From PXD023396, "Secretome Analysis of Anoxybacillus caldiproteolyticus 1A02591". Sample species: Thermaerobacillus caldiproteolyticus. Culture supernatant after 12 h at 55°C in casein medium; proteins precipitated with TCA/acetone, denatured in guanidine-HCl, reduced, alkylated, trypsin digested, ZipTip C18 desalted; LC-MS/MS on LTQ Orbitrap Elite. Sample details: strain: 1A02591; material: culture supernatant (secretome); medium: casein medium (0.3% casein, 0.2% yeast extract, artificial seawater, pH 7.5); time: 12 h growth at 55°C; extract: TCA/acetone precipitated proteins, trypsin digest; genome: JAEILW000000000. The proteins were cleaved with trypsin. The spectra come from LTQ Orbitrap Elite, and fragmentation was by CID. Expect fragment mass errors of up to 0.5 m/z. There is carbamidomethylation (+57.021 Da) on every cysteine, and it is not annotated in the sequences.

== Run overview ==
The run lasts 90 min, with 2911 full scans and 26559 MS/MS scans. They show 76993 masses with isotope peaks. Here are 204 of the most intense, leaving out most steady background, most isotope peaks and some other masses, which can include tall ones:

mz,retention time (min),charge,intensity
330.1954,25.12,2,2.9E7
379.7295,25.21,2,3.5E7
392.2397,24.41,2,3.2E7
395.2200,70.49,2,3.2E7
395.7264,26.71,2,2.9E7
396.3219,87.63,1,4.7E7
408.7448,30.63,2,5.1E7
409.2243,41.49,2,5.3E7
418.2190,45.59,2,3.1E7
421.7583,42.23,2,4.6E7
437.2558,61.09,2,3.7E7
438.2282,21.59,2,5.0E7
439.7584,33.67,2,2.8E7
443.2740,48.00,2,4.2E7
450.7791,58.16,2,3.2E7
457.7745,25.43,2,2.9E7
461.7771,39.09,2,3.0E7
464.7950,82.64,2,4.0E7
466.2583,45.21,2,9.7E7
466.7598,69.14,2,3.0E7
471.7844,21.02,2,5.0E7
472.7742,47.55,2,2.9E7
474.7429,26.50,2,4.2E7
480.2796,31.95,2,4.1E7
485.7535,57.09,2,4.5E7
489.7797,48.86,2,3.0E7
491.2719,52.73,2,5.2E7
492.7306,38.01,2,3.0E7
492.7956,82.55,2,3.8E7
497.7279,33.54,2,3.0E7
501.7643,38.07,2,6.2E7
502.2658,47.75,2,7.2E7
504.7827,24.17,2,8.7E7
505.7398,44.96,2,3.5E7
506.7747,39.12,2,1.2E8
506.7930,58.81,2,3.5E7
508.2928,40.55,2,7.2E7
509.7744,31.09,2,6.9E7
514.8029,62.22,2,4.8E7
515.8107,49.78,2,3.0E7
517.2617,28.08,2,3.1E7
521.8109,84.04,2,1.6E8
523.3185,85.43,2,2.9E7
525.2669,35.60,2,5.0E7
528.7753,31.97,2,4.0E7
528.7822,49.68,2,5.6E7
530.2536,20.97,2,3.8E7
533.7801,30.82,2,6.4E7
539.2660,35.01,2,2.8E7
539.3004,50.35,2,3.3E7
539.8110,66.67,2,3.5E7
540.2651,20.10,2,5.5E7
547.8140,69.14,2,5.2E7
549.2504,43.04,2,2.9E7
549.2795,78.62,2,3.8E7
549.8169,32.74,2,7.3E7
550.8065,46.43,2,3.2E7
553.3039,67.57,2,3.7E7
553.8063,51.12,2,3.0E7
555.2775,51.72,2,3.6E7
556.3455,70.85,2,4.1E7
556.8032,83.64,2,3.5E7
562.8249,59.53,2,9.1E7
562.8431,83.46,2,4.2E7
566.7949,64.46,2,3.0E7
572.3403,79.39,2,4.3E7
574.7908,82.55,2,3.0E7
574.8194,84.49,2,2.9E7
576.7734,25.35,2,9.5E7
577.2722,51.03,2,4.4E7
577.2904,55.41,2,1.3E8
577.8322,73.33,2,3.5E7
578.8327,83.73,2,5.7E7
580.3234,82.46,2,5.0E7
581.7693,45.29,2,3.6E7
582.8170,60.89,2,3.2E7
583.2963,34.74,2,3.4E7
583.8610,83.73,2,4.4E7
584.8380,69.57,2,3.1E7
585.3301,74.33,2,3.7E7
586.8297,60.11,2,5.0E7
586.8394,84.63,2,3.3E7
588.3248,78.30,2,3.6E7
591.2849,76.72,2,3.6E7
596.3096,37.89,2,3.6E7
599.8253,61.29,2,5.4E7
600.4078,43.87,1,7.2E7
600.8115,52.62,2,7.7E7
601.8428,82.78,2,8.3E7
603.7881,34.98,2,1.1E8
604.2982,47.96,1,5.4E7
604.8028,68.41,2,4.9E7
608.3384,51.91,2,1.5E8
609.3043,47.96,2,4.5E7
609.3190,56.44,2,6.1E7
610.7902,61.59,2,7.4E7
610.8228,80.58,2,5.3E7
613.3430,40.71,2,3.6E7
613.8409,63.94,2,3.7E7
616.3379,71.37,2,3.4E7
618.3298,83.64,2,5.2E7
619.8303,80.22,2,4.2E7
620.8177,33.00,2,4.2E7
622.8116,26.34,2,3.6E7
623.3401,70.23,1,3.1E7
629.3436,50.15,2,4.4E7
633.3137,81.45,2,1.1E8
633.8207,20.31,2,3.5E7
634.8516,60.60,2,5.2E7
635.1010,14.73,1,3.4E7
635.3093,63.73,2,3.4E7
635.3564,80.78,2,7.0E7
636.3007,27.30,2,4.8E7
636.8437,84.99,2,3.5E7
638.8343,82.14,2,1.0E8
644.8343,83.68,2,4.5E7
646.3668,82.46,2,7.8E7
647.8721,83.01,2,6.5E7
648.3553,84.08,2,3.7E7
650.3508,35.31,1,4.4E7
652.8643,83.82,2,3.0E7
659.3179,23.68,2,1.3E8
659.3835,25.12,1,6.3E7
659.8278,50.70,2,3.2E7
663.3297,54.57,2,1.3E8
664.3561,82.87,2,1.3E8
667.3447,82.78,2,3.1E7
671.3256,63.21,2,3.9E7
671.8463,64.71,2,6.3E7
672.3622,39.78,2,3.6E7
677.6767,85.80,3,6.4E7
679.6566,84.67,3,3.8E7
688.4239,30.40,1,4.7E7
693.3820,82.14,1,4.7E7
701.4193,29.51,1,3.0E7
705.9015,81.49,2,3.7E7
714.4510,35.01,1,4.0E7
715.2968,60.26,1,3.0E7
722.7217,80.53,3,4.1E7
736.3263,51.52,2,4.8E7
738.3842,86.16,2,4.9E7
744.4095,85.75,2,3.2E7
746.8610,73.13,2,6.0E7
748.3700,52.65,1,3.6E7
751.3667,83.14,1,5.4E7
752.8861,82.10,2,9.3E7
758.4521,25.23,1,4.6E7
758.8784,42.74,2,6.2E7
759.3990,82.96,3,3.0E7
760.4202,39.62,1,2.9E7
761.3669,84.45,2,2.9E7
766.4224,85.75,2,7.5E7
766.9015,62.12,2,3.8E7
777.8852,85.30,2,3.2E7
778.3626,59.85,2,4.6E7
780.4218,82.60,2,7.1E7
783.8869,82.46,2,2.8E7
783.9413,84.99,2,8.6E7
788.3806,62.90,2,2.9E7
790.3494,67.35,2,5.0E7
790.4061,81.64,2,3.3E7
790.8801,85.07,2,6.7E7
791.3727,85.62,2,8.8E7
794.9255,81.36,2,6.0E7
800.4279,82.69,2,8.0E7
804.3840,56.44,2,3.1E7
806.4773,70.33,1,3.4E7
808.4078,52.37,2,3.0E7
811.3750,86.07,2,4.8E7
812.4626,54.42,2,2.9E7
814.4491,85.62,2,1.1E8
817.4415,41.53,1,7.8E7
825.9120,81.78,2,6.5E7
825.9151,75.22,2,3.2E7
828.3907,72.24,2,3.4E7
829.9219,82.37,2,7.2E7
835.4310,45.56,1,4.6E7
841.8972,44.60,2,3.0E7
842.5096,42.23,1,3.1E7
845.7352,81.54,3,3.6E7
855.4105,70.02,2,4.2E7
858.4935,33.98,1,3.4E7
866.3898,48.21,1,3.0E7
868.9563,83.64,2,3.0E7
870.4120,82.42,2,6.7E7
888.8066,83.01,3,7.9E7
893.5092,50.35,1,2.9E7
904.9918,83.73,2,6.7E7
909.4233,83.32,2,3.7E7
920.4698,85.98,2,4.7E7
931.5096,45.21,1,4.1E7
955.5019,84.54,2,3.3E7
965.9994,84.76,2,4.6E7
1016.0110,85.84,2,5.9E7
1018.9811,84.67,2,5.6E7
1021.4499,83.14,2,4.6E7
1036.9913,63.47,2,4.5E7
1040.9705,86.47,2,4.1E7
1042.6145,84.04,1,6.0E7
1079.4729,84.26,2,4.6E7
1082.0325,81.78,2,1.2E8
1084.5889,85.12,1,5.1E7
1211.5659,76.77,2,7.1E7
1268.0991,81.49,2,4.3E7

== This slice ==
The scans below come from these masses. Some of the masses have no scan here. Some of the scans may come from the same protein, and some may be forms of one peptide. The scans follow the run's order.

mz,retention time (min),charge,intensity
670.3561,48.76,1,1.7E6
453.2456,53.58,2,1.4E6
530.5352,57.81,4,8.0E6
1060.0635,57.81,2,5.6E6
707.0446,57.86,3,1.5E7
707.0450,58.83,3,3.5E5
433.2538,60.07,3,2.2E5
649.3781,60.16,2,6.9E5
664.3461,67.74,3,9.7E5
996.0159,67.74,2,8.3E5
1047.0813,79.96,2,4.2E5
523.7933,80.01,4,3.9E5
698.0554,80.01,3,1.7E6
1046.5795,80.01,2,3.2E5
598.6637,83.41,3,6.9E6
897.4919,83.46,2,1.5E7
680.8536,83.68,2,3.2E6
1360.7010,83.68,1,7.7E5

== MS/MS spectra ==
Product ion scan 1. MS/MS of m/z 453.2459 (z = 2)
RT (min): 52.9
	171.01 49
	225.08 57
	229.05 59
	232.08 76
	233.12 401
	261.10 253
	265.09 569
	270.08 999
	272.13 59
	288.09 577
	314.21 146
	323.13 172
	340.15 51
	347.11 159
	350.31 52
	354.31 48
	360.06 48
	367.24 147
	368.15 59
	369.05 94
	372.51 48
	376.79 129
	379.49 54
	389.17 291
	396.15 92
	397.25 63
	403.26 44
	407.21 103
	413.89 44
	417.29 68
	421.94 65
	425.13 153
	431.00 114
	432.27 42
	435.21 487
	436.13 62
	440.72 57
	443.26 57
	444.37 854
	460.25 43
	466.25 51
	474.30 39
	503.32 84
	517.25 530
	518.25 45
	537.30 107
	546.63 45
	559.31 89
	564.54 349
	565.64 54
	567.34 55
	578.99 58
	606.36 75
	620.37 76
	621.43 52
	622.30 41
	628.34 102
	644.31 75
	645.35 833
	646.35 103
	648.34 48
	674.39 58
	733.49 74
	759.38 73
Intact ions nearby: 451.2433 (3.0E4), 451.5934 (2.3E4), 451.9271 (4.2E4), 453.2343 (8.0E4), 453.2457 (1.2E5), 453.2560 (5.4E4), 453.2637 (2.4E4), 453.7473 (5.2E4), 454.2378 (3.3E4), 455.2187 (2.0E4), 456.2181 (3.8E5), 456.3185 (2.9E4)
Likeliest peptide: no confident match

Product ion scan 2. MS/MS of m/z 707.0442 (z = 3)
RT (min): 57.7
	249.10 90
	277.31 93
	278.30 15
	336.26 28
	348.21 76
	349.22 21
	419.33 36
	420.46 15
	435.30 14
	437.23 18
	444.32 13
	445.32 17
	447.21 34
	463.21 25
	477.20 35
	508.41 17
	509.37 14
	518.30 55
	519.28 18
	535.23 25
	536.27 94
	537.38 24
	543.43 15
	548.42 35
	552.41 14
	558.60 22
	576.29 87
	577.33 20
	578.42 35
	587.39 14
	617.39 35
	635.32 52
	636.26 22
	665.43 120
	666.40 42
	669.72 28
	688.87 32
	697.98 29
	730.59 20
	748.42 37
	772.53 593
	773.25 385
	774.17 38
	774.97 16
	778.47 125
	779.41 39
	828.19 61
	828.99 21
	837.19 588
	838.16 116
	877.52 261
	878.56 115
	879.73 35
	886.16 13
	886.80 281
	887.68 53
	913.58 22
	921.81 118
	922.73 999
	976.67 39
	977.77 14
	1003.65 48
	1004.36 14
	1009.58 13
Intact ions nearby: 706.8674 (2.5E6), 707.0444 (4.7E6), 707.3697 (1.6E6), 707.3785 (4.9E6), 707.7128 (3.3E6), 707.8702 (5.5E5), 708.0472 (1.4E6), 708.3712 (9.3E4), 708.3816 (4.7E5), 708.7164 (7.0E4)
Likeliest peptide: IYAVEPADSPVLSGGKPGPHK (90%)
From: Cysteine synthase (HNR31_003544, A0A7W0BZF2, Thermaerobacillus caldiproteolyticus)
Assignments: y5+ at 535.23 | y16++ at 772.53 | y17++ at 837.19 | y18++ at 886.80 | y19++ at 921.81 | y20++ at 1003.65 | b2+ at 277.31 | b3+ at 348.21 | b4+ at 447.21 | b5+ at 576.29 | y5-NH3+ at 518.30 | y18-H2O++ at 877.52 | a2+ at 249.10 | y5-NH3+ isotope at 519.28 | b5+ isotope at 577.33

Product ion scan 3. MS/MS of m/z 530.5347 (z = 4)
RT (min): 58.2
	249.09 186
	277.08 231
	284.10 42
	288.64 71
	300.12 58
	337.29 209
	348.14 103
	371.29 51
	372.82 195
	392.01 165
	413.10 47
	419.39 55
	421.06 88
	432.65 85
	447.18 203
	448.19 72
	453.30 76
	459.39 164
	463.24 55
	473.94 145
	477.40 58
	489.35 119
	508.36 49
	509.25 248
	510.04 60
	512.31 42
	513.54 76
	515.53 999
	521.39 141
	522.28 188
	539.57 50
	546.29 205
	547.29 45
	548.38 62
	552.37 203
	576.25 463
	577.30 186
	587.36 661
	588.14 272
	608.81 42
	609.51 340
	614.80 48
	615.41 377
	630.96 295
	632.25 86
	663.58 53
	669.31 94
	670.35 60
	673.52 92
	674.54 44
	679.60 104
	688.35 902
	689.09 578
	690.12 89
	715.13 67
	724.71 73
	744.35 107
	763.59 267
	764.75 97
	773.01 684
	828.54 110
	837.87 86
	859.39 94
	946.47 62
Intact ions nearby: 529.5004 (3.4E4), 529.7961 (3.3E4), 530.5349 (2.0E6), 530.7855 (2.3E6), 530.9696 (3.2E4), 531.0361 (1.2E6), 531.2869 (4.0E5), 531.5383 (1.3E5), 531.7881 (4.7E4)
The same neutral mass as scan 2, at another charge. Recurring here: that scan's b2+, b3+, b4+ and b5+.
Likeliest peptide: IYAVEPADSPVLSGGKPGPHK (99%)
From: Cysteine synthase (HNR31_003544, A0A7W0BZF2, Thermaerobacillus caldiproteolyticus)
Assignments: y2+ at 284.10 | y9++ at 432.65 | y10++ at 489.35 | y12++ at 587.36 | y12+++ at 392.01 | y13++ at 630.96 | y14++ at 688.35 | y14+++ at 459.39 | y16+++ at 515.53 | y19+++ at 615.41 | b2+ at 277.08 | b3+ at 348.14 | b4+ at 447.18 | b5+ at 576.25 | b7+ at 744.35 | b8+ at 859.39 | b9+ at 946.47 | b10++ at 522.28 | a2+ at 249.09 | y13+++ or y4-NH3+ at 421.06 | b4+ isotope at 448.19 | b5+ isotope at 577.30

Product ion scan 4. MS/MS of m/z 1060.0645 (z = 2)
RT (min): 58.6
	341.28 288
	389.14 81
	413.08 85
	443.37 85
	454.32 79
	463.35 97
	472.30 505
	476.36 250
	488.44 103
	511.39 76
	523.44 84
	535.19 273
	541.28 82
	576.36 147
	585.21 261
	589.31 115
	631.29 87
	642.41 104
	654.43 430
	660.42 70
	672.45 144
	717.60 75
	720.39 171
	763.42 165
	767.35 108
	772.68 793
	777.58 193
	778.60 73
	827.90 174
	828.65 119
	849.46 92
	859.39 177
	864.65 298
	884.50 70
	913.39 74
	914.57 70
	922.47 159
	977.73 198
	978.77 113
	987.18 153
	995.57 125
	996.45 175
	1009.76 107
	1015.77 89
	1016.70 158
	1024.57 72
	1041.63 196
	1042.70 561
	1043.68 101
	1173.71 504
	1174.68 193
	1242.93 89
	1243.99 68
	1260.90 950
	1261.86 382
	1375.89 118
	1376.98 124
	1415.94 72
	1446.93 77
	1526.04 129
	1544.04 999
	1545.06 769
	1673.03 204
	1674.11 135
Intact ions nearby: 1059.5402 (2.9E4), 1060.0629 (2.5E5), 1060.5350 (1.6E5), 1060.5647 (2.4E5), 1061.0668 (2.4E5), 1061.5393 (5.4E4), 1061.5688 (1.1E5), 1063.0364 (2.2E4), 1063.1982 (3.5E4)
The same neutral mass as scan 2, in a different charge state. Shared peaks include that scan's b5+, y5+ and y16++.
Likeliest peptide: IYAVEPADSPVLSGGKPGPHK (99%)
From: Cysteine synthase (HNR31_003544, A0A7W0BZF2, Thermaerobacillus caldiproteolyticus)
Assignments: y5+ at 535.19 | y7+ at 720.39 | y8+ at 777.58 | y9+ at 864.65 | y10+ at 977.73 | y12+ at 1173.71 | y13+ at 1260.90 | y13++ at 631.29 | y14+ at 1375.89 | y15+ at 1446.93 | y16+ at 1544.04 | y16++ at 772.68 | y17+ at 1673.03 | y19++ at 922.47 | b5+ at 576.36 | b8+ at 859.39 | b20++ at 987.18 | y13-H2O+ at 1242.93 | y16-H2O+ at 1526.04 | y19-H2O++ at 913.39 | y8+ isotope at 778.60 | y10+ isotope at 978.77 | y12+ isotope at 1174.68 | y13-H2O+ isotope at 1243.99 | y13+ isotope at 1261.86 | y14+ isotope at 1376.98 | y16+ isotope at 1545.06 | y17+ isotope at 1674.11

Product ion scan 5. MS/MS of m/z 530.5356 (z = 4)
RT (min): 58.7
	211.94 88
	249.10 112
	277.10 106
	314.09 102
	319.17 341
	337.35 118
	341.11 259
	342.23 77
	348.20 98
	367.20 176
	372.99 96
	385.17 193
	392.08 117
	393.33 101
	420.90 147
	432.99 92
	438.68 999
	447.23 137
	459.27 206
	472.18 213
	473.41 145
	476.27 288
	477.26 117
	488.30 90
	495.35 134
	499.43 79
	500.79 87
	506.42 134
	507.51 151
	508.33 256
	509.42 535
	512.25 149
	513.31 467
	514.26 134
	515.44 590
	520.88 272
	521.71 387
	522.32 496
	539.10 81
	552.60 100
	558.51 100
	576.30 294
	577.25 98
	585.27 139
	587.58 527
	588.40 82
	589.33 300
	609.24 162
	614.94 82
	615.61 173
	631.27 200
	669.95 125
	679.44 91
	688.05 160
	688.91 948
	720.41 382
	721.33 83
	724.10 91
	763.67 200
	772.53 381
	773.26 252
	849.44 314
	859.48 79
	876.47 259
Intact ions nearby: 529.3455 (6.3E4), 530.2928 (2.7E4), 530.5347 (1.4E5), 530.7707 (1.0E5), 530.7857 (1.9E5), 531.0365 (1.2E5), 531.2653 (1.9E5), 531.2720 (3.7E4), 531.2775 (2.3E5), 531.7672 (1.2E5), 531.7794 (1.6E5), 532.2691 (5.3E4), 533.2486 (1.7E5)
Same neutral mass as scan 4, at another charge and at about the same time. Shared peaks include scan 4's b5+, b8+, y7+ and y16++.
Likeliest peptide: IYAVEPADSPVLSGGKPGPHK (99%)
From: Cysteine synthase (HNR31_003544, A0A7W0BZF2, Thermaerobacillus caldiproteolyticus)
Assignments: y7+ at 720.41 | y11++ at 539.10 | y12++ at 587.58 | y15++ at 724.10 | y16++ at 772.53 | y16+++ at 515.44 | b2+ at 277.10 | b3+ at 348.20 | b4+ at 447.23 | b5+ at 576.30 | b8+ at 859.48 | b10++ at 522.32 | b10-H2O++ at 513.31 | a2+ at 249.10 | b5+ isotope at 577.25 | y7+ isotope at 721.33

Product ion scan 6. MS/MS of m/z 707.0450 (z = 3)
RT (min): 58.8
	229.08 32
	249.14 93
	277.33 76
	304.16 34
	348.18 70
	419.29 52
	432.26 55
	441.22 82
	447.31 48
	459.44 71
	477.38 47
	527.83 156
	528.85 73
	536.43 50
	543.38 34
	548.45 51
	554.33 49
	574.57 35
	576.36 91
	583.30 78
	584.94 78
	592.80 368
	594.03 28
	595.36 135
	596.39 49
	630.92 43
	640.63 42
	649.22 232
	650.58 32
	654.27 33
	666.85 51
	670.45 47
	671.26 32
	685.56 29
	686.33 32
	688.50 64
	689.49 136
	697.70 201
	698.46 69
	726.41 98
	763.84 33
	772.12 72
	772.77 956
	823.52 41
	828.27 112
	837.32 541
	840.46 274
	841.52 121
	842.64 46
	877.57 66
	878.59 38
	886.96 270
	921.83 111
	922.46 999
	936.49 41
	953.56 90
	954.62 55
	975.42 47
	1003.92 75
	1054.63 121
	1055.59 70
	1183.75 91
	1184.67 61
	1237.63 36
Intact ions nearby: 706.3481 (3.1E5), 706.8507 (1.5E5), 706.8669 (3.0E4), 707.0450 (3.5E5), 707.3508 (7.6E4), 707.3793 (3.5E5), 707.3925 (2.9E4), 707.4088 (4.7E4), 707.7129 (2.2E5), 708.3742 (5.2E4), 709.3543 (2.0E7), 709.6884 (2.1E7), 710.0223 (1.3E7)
The same neutral mass as scan 5, in a different charge state and at about the same time. The peaks in common include that scan's b2+, b3+, b4+, b5+ and y16++.
Likeliest peptide: IYAVEPADSPVLSGGKPGPHK (90%)
From: Cysteine synthase (HNR31_003544, A0A7W0BZF2, Thermaerobacillus caldiproteolyticus)
Assignments: y13++ at 630.92 | y14++ at 688.50 | y16++ at 772.77 | y17++ at 837.32 | y18++ at 886.96 | y19++ at 922.46 | b2+ at 277.33 | b3+ at 348.18 | b4+ at 447.31 | b5+ at 576.36 | b7-H2O+ at 726.41 | b12-H2O+ at 1237.63 | a2+ at 249.14 | y17-H2O++ or y17-NH3++ at 828.27

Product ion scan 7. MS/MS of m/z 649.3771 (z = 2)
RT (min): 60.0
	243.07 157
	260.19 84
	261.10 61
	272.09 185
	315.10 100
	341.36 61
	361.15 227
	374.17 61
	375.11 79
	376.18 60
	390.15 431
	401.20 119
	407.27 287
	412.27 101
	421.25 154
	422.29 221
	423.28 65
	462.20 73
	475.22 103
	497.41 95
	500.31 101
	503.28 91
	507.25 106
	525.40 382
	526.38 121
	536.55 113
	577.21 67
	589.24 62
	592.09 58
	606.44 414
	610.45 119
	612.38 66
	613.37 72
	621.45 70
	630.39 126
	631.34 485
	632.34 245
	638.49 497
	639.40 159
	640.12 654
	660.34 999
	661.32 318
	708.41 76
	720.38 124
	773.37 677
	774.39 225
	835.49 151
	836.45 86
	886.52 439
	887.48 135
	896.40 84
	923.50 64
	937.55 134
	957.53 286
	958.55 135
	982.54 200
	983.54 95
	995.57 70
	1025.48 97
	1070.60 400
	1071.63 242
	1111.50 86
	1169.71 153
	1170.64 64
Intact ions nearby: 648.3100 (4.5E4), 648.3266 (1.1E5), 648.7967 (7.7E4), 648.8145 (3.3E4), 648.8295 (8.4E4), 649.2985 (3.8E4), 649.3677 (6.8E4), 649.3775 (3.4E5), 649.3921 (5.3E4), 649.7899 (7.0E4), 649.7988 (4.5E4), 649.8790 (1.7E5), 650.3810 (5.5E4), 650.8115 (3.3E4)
Likeliest peptide: KVLAIIPSN[Deamidated]GER (90%)
From: Cysteine synthase (HNR31_003544, A0A7W0BZF2, Thermaerobacillus caldiproteolyticus)
Assignments: y3+ at 361.15 | y6+ at 660.34 | y7+ at 773.37 | y8+ at 886.52 | y9+ at 957.53 | y10+ at 1070.60 | y11+ at 1169.71 | b3+ at 341.36 | b4+ at 412.27 | b5+ at 525.40 | b6+ at 638.49 | b9+ at 937.55 | b6-NH3+ at 621.45 | a5+ at 497.41 | a6+ at 610.45 | precursor-H2O++ at 640.12 | b5+ isotope at 526.38 | b6+ isotope at 639.40 | y6+ isotope at 661.32 | y7+ isotope at 774.39 | y8+ isotope at 887.48 | y9+ isotope at 958.55 | y10+ isotope at 1071.63 | y11+ isotope at 1170.64

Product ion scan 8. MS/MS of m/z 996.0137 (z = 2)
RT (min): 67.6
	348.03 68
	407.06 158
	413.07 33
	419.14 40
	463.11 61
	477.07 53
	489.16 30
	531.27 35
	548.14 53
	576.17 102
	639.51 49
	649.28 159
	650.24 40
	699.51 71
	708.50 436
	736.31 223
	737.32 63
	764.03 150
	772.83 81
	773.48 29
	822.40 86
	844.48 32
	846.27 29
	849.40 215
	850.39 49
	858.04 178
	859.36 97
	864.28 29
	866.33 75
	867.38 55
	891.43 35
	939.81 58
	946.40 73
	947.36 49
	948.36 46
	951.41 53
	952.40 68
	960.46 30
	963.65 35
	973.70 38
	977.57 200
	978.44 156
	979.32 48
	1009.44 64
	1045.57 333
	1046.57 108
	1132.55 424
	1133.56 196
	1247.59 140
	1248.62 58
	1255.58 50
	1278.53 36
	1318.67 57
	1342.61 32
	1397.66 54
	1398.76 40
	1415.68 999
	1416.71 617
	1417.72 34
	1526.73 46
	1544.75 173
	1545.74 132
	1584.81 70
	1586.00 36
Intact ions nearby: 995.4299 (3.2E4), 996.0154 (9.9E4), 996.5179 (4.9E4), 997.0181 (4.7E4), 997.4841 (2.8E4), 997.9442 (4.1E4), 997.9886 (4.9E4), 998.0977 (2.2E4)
Relative to scan 3, this peptide measures about 128.10 Da lighter. Recurring here: that scan's b3+, b5+, b8+ and b9+.
Likeliest peptide: IYAVEPADSPVLSGGKPGPH (99%)
From: Cysteine synthase (HNR31_003544, A0A7W0BZF2, Thermaerobacillus caldiproteolyticus)
Assignments: y4+ at 407.06 | y7+ at 649.28 | y8+ at 736.31 | y9+ at 849.40 | y11+ at 1045.57 | y12+ at 1132.55 | y13+ at 1247.59 | y14+ at 1318.67 | y15+ at 1415.68 | y15++ at 708.50 | y16+ at 1544.75 | y16++ at 772.83 | y17++ at 822.40 | y18++ at 858.04 | b3+ at 348.03 | b5+ at 576.17 | b8+ at 859.36 | b9+ at 946.40 | b12+ at 1255.58 | b13+ at 1342.61 | b16+ at 1584.81 | y15-H2O+ at 1397.66 | y16-H2O+ at 1526.73 | y16-H2O++ at 764.03 | a4+ at 419.14 | y7+ isotope at 650.24 | y8+ isotope at 737.32 | y9+ isotope at 850.39 | b9+ isotope at 947.36 | y11+ isotope at 1046.57 | y12+ isotope at 1133.56 | y13+ isotope at 1248.62 | y15-H2O+ isotope at 1398.76 | y15+ isotope at 1416.71 | y16+ isotope at 1545.74 | b16+ isotope at 1586.00

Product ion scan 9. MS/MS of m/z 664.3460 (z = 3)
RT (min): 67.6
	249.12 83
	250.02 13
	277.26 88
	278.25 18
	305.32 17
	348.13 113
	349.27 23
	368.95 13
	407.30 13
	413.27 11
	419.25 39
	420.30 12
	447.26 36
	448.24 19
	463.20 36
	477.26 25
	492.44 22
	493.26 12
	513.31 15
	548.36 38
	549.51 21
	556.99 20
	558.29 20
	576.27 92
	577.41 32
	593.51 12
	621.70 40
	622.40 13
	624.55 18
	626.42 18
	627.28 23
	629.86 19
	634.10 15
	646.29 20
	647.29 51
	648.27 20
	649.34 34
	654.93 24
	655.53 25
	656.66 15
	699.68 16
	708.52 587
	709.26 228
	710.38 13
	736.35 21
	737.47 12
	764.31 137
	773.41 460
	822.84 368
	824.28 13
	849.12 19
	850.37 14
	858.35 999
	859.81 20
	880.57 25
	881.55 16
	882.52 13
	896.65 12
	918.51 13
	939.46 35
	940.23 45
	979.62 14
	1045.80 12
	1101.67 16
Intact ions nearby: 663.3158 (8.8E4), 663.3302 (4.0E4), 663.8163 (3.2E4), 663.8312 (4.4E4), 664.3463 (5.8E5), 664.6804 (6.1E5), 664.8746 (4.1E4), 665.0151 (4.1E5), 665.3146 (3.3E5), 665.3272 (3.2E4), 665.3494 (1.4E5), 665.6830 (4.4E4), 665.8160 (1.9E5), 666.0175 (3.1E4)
The same neutral mass as scan 8, in a different charge state and at about the same time. Recurring here: that scan's b3+, b5+, y7+, y8+, y15++, y17++ and y18++.
Likeliest peptide: IYAVEPADSPVLSGGKPGPH (99%)
From: Cysteine synthase (HNR31_003544, A0A7W0BZF2, Thermaerobacillus caldiproteolyticus)
Assignments: y7+ at 649.34 | y8+ at 736.35 | y15++ at 708.52 | y17++ at 822.84 | y18++ at 858.35 | y19++ at 939.46 | b2+ at 277.26 | b3+ at 348.13 | b4+ at 447.26 | b5+ at 576.27 | a2+ at 249.12 | a4+ at 419.25 | y16-NH3++ or y16-H2O++ at 764.31 | b5+ isotope at 577.41 | y8+ isotope at 737.47

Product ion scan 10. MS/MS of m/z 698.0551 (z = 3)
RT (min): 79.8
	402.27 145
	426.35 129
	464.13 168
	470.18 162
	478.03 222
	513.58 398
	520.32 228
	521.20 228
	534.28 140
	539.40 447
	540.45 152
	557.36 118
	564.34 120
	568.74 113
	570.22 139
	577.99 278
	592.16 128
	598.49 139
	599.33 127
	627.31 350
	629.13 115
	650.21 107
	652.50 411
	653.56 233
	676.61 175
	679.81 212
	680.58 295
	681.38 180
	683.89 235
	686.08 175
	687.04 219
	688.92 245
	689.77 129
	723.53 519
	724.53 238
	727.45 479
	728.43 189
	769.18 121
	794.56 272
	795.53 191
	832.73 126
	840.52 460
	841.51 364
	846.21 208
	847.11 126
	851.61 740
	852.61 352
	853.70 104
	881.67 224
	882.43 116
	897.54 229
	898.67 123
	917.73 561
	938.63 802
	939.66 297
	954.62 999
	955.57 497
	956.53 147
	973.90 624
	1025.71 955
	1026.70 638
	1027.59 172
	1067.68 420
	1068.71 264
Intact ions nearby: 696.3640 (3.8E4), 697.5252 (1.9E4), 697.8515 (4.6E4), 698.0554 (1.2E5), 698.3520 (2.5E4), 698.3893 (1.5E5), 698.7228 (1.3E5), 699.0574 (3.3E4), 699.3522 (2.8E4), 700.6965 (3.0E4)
Likeliest peptide: AAREEGILGGISSGAAIHAALK (99%)
From: Cysteine synthase (HNR31_003544, A0A7W0BZF2, Thermaerobacillus caldiproteolyticus)
Assignments: y4+ at 402.27 | y5+ at 539.40 | y6+ at 652.50 | y7+ at 723.53 | y8+ at 794.56 | y9+ at 851.61 | y9++ at 426.35 | y10+ at 938.63 | y11+ at 1025.71 | y11++ at 513.58 | y13++ at 598.49 | y14++ at 627.31 | b5+ at 557.36 | b7+ at 727.45 | b8+ at 840.52 | b10+ at 954.62 | b10++ at 478.03 | b11+ at 1067.68 | b11++ at 534.28 | b12++ at 577.99 | b14++ at 650.21 | b18++ at 846.21 | b19++ at 881.67 | b21++ at 973.90 | b15-H2O++ at 676.61 | b9+ or y19++ at 897.54 | y5+ isotope at 540.45 | y7+ isotope at 724.53 | b7+ isotope at 728.43 | y9+ isotope at 852.61 | y10+ isotope at 939.66 | b10+ isotope at 955.57 | y11+ isotope at 1026.70 | b11+ isotope at 1068.71

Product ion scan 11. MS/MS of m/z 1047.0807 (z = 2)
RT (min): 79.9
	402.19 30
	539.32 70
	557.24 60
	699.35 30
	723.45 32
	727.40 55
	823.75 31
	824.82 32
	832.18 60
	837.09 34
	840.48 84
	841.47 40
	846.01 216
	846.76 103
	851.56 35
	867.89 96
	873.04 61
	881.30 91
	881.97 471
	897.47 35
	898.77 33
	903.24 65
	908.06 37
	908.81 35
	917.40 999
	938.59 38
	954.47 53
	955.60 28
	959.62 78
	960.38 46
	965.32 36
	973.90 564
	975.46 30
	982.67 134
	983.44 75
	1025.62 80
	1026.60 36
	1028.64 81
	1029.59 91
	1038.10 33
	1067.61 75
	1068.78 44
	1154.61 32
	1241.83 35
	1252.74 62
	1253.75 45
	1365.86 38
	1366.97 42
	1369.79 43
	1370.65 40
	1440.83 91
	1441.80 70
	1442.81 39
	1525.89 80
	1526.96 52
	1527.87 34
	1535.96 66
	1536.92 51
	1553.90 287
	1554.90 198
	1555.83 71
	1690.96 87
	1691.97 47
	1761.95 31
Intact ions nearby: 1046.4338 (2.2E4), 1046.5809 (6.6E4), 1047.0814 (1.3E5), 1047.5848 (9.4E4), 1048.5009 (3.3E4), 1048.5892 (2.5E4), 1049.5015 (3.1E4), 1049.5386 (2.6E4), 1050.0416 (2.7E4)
Likeliest peptide: AAREEGILGGISSGAAIHAALK picked at isotope +1 (99%)
From: Cysteine synthase (HNR31_003544, A0A7W0BZF2, Thermaerobacillus caldiproteolyticus)
Assignments: y4+ at 402.19 | y7+ at 723.45 | y9+ at 851.56 | y10+ at 938.59 | y11+ at 1025.62 | y14+ at 1252.74 | y15+ at 1365.86 | b5+ at 557.24 | b7+ at 727.40 | b8+ at 840.48 | b10+ at 954.47 | b11+ at 1067.61 | b12+ at 1154.61 | b13+ at 1241.83 | b15+ at 1369.79 | b16+ at 1440.83 | b17+ at 1553.90 | b18+ at 1690.96 | b18++ at 846.01 | b19+ at 1761.95 | b20++ at 917.40 | b21++ at 973.90 | a7+ at 699.35 | a17+ at 1525.89 | b8+ isotope at 841.47 | b10+ isotope at 955.60 | y11+ isotope at 1026.60 | b11+ isotope at 1068.78 | y14+ isotope at 1253.75 | b15+ isotope at 1370.65 | b16+ isotope at 1441.80 | b17+ isotope at 1554.90 | b18+ isotope at 1691.97

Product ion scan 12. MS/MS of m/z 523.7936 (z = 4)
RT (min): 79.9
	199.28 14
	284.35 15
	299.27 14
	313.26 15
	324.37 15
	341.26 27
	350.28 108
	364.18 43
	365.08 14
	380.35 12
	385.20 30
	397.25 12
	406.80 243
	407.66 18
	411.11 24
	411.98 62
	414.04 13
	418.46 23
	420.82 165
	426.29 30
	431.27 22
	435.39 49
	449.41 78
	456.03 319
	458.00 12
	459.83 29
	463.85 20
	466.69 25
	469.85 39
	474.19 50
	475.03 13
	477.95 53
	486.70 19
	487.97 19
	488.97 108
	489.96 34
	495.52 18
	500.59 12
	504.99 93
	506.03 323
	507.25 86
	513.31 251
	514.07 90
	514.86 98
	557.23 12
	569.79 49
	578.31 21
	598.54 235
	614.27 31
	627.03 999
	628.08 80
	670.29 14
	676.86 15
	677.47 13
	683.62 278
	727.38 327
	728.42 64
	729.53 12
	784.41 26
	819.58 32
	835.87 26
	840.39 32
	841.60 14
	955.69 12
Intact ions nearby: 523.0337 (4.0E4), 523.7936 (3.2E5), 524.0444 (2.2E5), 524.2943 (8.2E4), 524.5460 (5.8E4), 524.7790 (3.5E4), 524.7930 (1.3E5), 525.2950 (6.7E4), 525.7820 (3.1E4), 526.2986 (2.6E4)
The same neutral mass as scan 10, at another charge and at about the same time. Shared peaks include that scan's b7+, b8+, b10++, y9++, y11++, y13++ and y14++.
Likeliest peptide: AAREEGILGGISSGAAIHAALK (99%)
From: Cysteine synthase (HNR31_003544, A0A7W0BZF2, Thermaerobacillus caldiproteolyticus)
Assignments: y9++ at 426.29 | y10++ at 469.85 | y11++ at 513.31 | y12++ at 569.79 | y13++ at 598.54 | y14++ at 627.03 | y15++ at 683.62 | y15+++ at 456.03 | b6+ at 614.27 | b7+ at 727.38 | b7++ at 364.18 | b8+ at 840.39 | b8++ at 420.82 | b9++ at 449.41 | b10++ at 477.95 | y4-NH3+ at 385.20 | b4-NH3+ at 411.11 | b7+ isotope at 728.42

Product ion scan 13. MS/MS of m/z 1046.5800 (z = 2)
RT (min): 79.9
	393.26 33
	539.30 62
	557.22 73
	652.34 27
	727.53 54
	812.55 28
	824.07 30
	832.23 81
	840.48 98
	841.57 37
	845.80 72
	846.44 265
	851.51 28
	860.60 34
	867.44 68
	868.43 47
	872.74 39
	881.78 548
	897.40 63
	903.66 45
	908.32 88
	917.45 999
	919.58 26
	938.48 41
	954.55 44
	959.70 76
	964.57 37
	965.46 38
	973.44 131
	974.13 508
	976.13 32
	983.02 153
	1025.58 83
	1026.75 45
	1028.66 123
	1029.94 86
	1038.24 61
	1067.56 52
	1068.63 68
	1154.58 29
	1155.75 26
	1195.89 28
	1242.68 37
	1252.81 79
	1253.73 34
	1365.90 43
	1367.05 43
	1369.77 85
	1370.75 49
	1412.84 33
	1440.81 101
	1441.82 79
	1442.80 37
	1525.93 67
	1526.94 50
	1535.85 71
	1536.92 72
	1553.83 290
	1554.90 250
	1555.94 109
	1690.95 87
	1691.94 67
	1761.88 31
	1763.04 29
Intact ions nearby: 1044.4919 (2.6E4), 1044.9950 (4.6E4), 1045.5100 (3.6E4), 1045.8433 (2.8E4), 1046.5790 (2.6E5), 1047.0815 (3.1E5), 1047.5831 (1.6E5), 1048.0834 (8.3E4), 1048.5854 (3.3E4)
The same neutral mass as scan 10, at another charge and at about the same time. Shared peaks include scan 10's b11+, b18++, b19++, b21++, y6+, y9+, y10+ and y11+.
Likeliest peptide: AAREEGILGGISSGAAIHAALK (99%)
From: Cysteine synthase (HNR31_003544, A0A7W0BZF2, Thermaerobacillus caldiproteolyticus)
Assignments: y6+ at 652.34 | y9+ at 851.51 | y10+ at 938.48 | y11+ at 1025.58 | y14+ at 1252.81 | y15+ at 1365.90 | b5+ at 557.22 | b7+ at 727.53 | b8+ at 840.48 | b10+ at 954.55 | b11+ at 1067.56 | b12+ at 1154.58 | b15+ at 1369.77 | b16+ at 1440.81 | b17+ at 1553.83 | b18+ at 1690.95 | b18++ at 846.44 | b19+ at 1761.88 | b19++ at 881.78 | b20++ at 917.45 | b21++ at 973.44 | a8+ at 812.55 | a16+ at 1412.84 | a17+ at 1525.93 | b8+ isotope at 841.57 | y11+ isotope at 1026.75 | b12+ isotope at 1155.75 | y14+ isotope at 1253.73 | y15+ isotope at 1367.05 | b15+ isotope at 1370.75 | b16+ isotope at 1441.82 | b17+ isotope at 1554.90 | b18+ isotope at 1691.94 | b19+ isotope at 1763.04

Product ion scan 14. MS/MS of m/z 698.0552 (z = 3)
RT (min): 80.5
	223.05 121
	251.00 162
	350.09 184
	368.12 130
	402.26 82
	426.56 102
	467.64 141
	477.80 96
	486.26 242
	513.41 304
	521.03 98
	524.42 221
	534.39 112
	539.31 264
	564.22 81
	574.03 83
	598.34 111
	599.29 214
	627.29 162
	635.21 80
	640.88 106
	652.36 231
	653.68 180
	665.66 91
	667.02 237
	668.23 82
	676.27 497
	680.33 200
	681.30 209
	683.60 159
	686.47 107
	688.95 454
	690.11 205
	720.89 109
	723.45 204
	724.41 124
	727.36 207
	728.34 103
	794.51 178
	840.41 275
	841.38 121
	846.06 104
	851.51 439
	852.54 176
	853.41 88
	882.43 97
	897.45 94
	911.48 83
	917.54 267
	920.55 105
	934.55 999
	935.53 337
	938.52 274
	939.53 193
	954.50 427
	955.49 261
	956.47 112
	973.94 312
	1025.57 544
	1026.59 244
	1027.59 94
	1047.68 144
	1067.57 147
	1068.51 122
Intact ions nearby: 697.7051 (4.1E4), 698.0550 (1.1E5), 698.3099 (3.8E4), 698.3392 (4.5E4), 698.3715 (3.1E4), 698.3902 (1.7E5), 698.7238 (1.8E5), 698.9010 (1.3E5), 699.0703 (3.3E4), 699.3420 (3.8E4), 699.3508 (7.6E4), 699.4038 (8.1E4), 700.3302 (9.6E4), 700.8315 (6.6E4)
Same precursor as scan 10. Shared peaks include scan 10's y7+, y8+, y9+, y10+, y11+, y11++, y13++ and y14++.
Likeliest peptide: AAREEGILGGISSGAAIHAALK (99%)
From: Cysteine synthase (HNR31_003544, A0A7W0BZF2, Thermaerobacillus caldiproteolyticus)
Assignments: y4+ at 402.26 | y5+ at 539.31 | y6+ at 652.36 | y7+ at 723.45 | y8+ at 794.51 | y9+ at 851.51 | y10+ at 938.52 | y11+ at 1025.57 | y11++ at 513.41 | y13++ at 598.34 | y14++ at 627.29 | y15++ at 683.60 | b7+ at 727.36 | b8+ at 840.41 | b10+ at 954.50 | b10++ at 477.80 | b11+ at 1067.57 | b11++ at 534.39 | b16++ at 720.89 | b18++ at 846.06 | b21++ at 973.94 | y10-H2O+ at 920.55 | b15-H2O++ at 676.27 | b9+ or y19++ at 897.45 | y7+ isotope at 724.41 | b7+ isotope at 728.34 | b8+ isotope at 841.38 | y9+ isotope at 852.54 | y10+ isotope at 939.53 | b10+ isotope at 955.49 | y11+ isotope at 1026.59 | b11+ isotope at 1068.51

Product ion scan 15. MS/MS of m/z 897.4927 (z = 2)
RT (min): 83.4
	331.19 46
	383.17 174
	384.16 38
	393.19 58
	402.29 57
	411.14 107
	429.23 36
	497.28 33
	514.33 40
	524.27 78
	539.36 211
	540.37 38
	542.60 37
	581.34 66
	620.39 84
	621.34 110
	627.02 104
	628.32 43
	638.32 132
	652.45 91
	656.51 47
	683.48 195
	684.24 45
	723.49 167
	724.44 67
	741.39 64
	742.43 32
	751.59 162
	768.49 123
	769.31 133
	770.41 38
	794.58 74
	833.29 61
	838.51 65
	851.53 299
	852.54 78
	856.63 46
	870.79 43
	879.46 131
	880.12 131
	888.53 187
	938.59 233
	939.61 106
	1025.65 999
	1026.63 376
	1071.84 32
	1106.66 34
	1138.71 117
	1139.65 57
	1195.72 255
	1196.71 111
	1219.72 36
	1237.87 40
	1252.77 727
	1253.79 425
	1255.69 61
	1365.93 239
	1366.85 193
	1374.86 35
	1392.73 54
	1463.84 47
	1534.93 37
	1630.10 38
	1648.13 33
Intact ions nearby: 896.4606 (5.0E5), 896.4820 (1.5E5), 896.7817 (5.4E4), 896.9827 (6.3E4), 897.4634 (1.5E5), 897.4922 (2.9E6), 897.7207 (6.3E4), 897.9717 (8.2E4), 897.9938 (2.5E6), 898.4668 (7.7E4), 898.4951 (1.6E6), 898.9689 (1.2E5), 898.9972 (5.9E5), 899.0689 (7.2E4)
Relative to scan 10, the neutral mass is about 298.17 Da lighter. Recurring here: that scan's y5+, y6+, y7+, y8+, y9+, y10+, y11+ and y14++. Moved by the same mass: that scan's b7+ to 429.23 (b4+ here), b10+ to 656.51 (b7+ here), b11+ to 769.31 (b8+ here).
Likeliest peptide: EEGILGGISSGAAIHAALK (99%)
From: Cysteine synthase (HNR31_003544, A0A7W0BZF2, Thermaerobacillus caldiproteolyticus)
Assignments: y3+ at 331.19 | y4+ at 402.29 | y5+ at 539.36 | y6+ at 652.45 | y7+ at 723.49 | y8+ at 794.58 | y9+ at 851.53 | y10+ at 938.59 | y11+ at 1025.65 | y12+ at 1138.71 | y13+ at 1195.72 | y14+ at 1252.77 | y14++ at 627.02 | y15+ at 1365.93 | y15++ at 683.48 | b4+ at 429.23 | b7+ at 656.51 | b8+ at 769.31 | b14+ at 1255.69 | b15+ at 1392.73 | b16+ at 1463.84 | b17+ at 1534.93 | b4-H2O+ at 411.14 | b5-H2O+ at 524.27 | b6-H2O+ at 581.34 | b7-H2O+ at 638.32 | b8-H2O+ at 751.59 | b9-H2O+ at 838.51 | b15-H2O+ at 1374.86 | a5+ at 514.33 | a7+ at 628.32 | a8+ at 741.39 | precursor-H2O++ at 888.53 | y5+ isotope at 540.37 | y7+ isotope at 724.44 | b8+ isotope at 770.41 | y9+ isotope at 852.54 | y10+ isotope at 939.61 | y11+ isotope at 1026.63 | y12+ isotope at 1139.65 | y13+ isotope at 1196.71 | y14+ isotope at 1253.79 | y15+ isotope at 1366.85

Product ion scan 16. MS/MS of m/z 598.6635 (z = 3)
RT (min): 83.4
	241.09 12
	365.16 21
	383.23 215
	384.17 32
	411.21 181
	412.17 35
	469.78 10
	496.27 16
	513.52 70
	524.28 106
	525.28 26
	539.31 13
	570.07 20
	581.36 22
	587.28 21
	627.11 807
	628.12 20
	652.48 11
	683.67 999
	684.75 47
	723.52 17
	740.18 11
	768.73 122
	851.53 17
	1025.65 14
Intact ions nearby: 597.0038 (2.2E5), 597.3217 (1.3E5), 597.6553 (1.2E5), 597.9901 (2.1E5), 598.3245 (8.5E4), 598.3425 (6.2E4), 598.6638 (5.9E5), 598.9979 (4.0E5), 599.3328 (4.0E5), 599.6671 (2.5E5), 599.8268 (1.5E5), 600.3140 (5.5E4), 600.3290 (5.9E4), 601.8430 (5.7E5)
Same neutral mass as scan 15, at another charge and at about the same time. Shared peaks include that scan's y6+, y7+, y9+, y11+, y14++ and y15++.
Likeliest peptide: EEGILGGISSGAAIHAALK (99%)
From: Cysteine synthase (HNR31_003544, A0A7W0BZF2, Thermaerobacillus caldiproteolyticus)
Assignments: y6+ at 652.48 | y7+ at 723.52 | y9+ at 851.53 | y11+ at 1025.65 | y11++ at 513.52 | y14++ at 627.11 | y15++ at 683.67 | y17++ at 768.73 | b4-H2O+ at 411.21 | b5-H2O+ at 524.28 | b6-H2O+ at 581.36 | b4-H2O+ isotope at 412.17 | b5-H2O+ isotope at 525.28

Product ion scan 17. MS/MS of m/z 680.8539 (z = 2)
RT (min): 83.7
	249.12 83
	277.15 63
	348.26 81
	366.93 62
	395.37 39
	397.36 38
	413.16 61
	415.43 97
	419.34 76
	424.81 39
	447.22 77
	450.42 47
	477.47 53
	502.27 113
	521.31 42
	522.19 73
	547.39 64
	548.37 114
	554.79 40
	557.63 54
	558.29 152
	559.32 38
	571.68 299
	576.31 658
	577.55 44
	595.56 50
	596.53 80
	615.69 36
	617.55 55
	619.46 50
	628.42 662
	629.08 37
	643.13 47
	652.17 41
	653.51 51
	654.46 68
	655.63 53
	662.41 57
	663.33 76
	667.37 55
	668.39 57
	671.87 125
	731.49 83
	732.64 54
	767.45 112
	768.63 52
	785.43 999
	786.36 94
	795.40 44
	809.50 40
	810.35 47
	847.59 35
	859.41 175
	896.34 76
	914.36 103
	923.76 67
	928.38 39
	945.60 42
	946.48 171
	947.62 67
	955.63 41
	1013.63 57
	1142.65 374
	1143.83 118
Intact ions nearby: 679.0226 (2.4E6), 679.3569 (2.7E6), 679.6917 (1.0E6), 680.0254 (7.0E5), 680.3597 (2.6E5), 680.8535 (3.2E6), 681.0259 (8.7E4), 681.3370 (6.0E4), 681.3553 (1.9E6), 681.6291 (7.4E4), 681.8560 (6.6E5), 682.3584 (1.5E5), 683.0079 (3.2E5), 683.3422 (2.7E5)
Compared with scan 8, the neutral mass is about 630.32 Da lighter. Recurring here: scan 8's b3+, b5+, b8+ and b9+. Shifted by that mass: that scan's y11+ to 415.43 (y4+ here), y12+ to 502.27 (y5+ here), y15+ to 785.43 (y8+ here), y16+ to 914.36 (y9+ here).
Likeliest peptide: IYAVEPADSPVLS (99%)
From: Cysteine synthase (HNR31_003544, A0A7W0BZF2, Thermaerobacillus caldiproteolyticus)
Assignments: y4+ at 415.43 | y5+ at 502.27 | y8+ at 785.43 | y9+ at 914.36 | y10+ at 1013.63 | b2+ at 277.15 | b3+ at 348.26 | b4+ at 447.22 | b5+ at 576.31 | b8+ at 859.41 | b9+ at 946.48 | b11+ at 1142.65 | y4-H2O+ at 397.36 | y8-H2O+ at 767.45 | b5-H2O+ at 558.29 | b9-H2O+ at 928.38 | a2+ at 249.12 | a4+ at 419.34 | a5+ at 548.37 | precursor-H2O++ at 671.87 | y8-H2O+ isotope at 768.63 | y8+ isotope at 786.36 | b9+ isotope at 947.62 | b11+ isotope at 1143.83

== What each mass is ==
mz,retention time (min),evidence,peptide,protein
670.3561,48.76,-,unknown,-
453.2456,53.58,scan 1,unknown,-
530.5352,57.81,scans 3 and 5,IYAVEPADSPVLSGGKPGPHK,Cysteine synthase (A0A7W0BZF2)
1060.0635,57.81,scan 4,IYAVEPADSPVLSGGKPGPHK,Cysteine synthase (A0A7W0BZF2)
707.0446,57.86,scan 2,IYAVEPADSPVLSGGKPGPHK,Cysteine synthase (A0A7W0BZF2)
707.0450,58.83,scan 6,IYAVEPADSPVLSGGKPGPHK,Cysteine synthase (A0A7W0BZF2)
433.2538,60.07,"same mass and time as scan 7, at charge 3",KVLAIIPSN[Deamidated]GER,Cysteine synthase (A0A7W0BZF2)
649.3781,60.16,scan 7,KVLAIIPSN[Deamidated]GER,Cysteine synthase (A0A7W0BZF2)
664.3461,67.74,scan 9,IYAVEPADSPVLSGGKPGPH,Cysteine synthase (A0A7W0BZF2)
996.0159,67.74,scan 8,IYAVEPADSPVLSGGKPGPH,Cysteine synthase (A0A7W0BZF2)
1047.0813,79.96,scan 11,AAREEGILGGISSGAAIHAALK picked at isotope +1,Cysteine synthase (A0A7W0BZF2)
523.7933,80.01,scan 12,AAREEGILGGISSGAAIHAALK,Cysteine synthase (A0A7W0BZF2)
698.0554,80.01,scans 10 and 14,AAREEGILGGISSGAAIHAALK,Cysteine synthase (A0A7W0BZF2)
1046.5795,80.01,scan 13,AAREEGILGGISSGAAIHAALK,Cysteine synthase (A0A7W0BZF2)
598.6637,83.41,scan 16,EEGILGGISSGAAIHAALK,Cysteine synthase (A0A7W0BZF2)
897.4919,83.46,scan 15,EEGILGGISSGAAIHAALK,Cysteine synthase (A0A7W0BZF2)
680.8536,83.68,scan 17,IYAVEPADSPVLS,Cysteine synthase (A0A7W0BZF2)
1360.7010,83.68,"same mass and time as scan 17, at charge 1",IYAVEPADSPVLS,Cysteine synthase (A0A7W0BZF2)

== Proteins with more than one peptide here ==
- Scans 2, 3, 4, 5, 6, 7, 8, 9, 10, 11, 12, 13, 14, 15, 16 and 17: 6 peptides of Cysteine synthase (HNR31_003544, A0A7W0BZF2, Thermaerobacillus caldiproteolyticus). These scans cover residues 199-219, 255-276 and 286-297 of its 308 residues.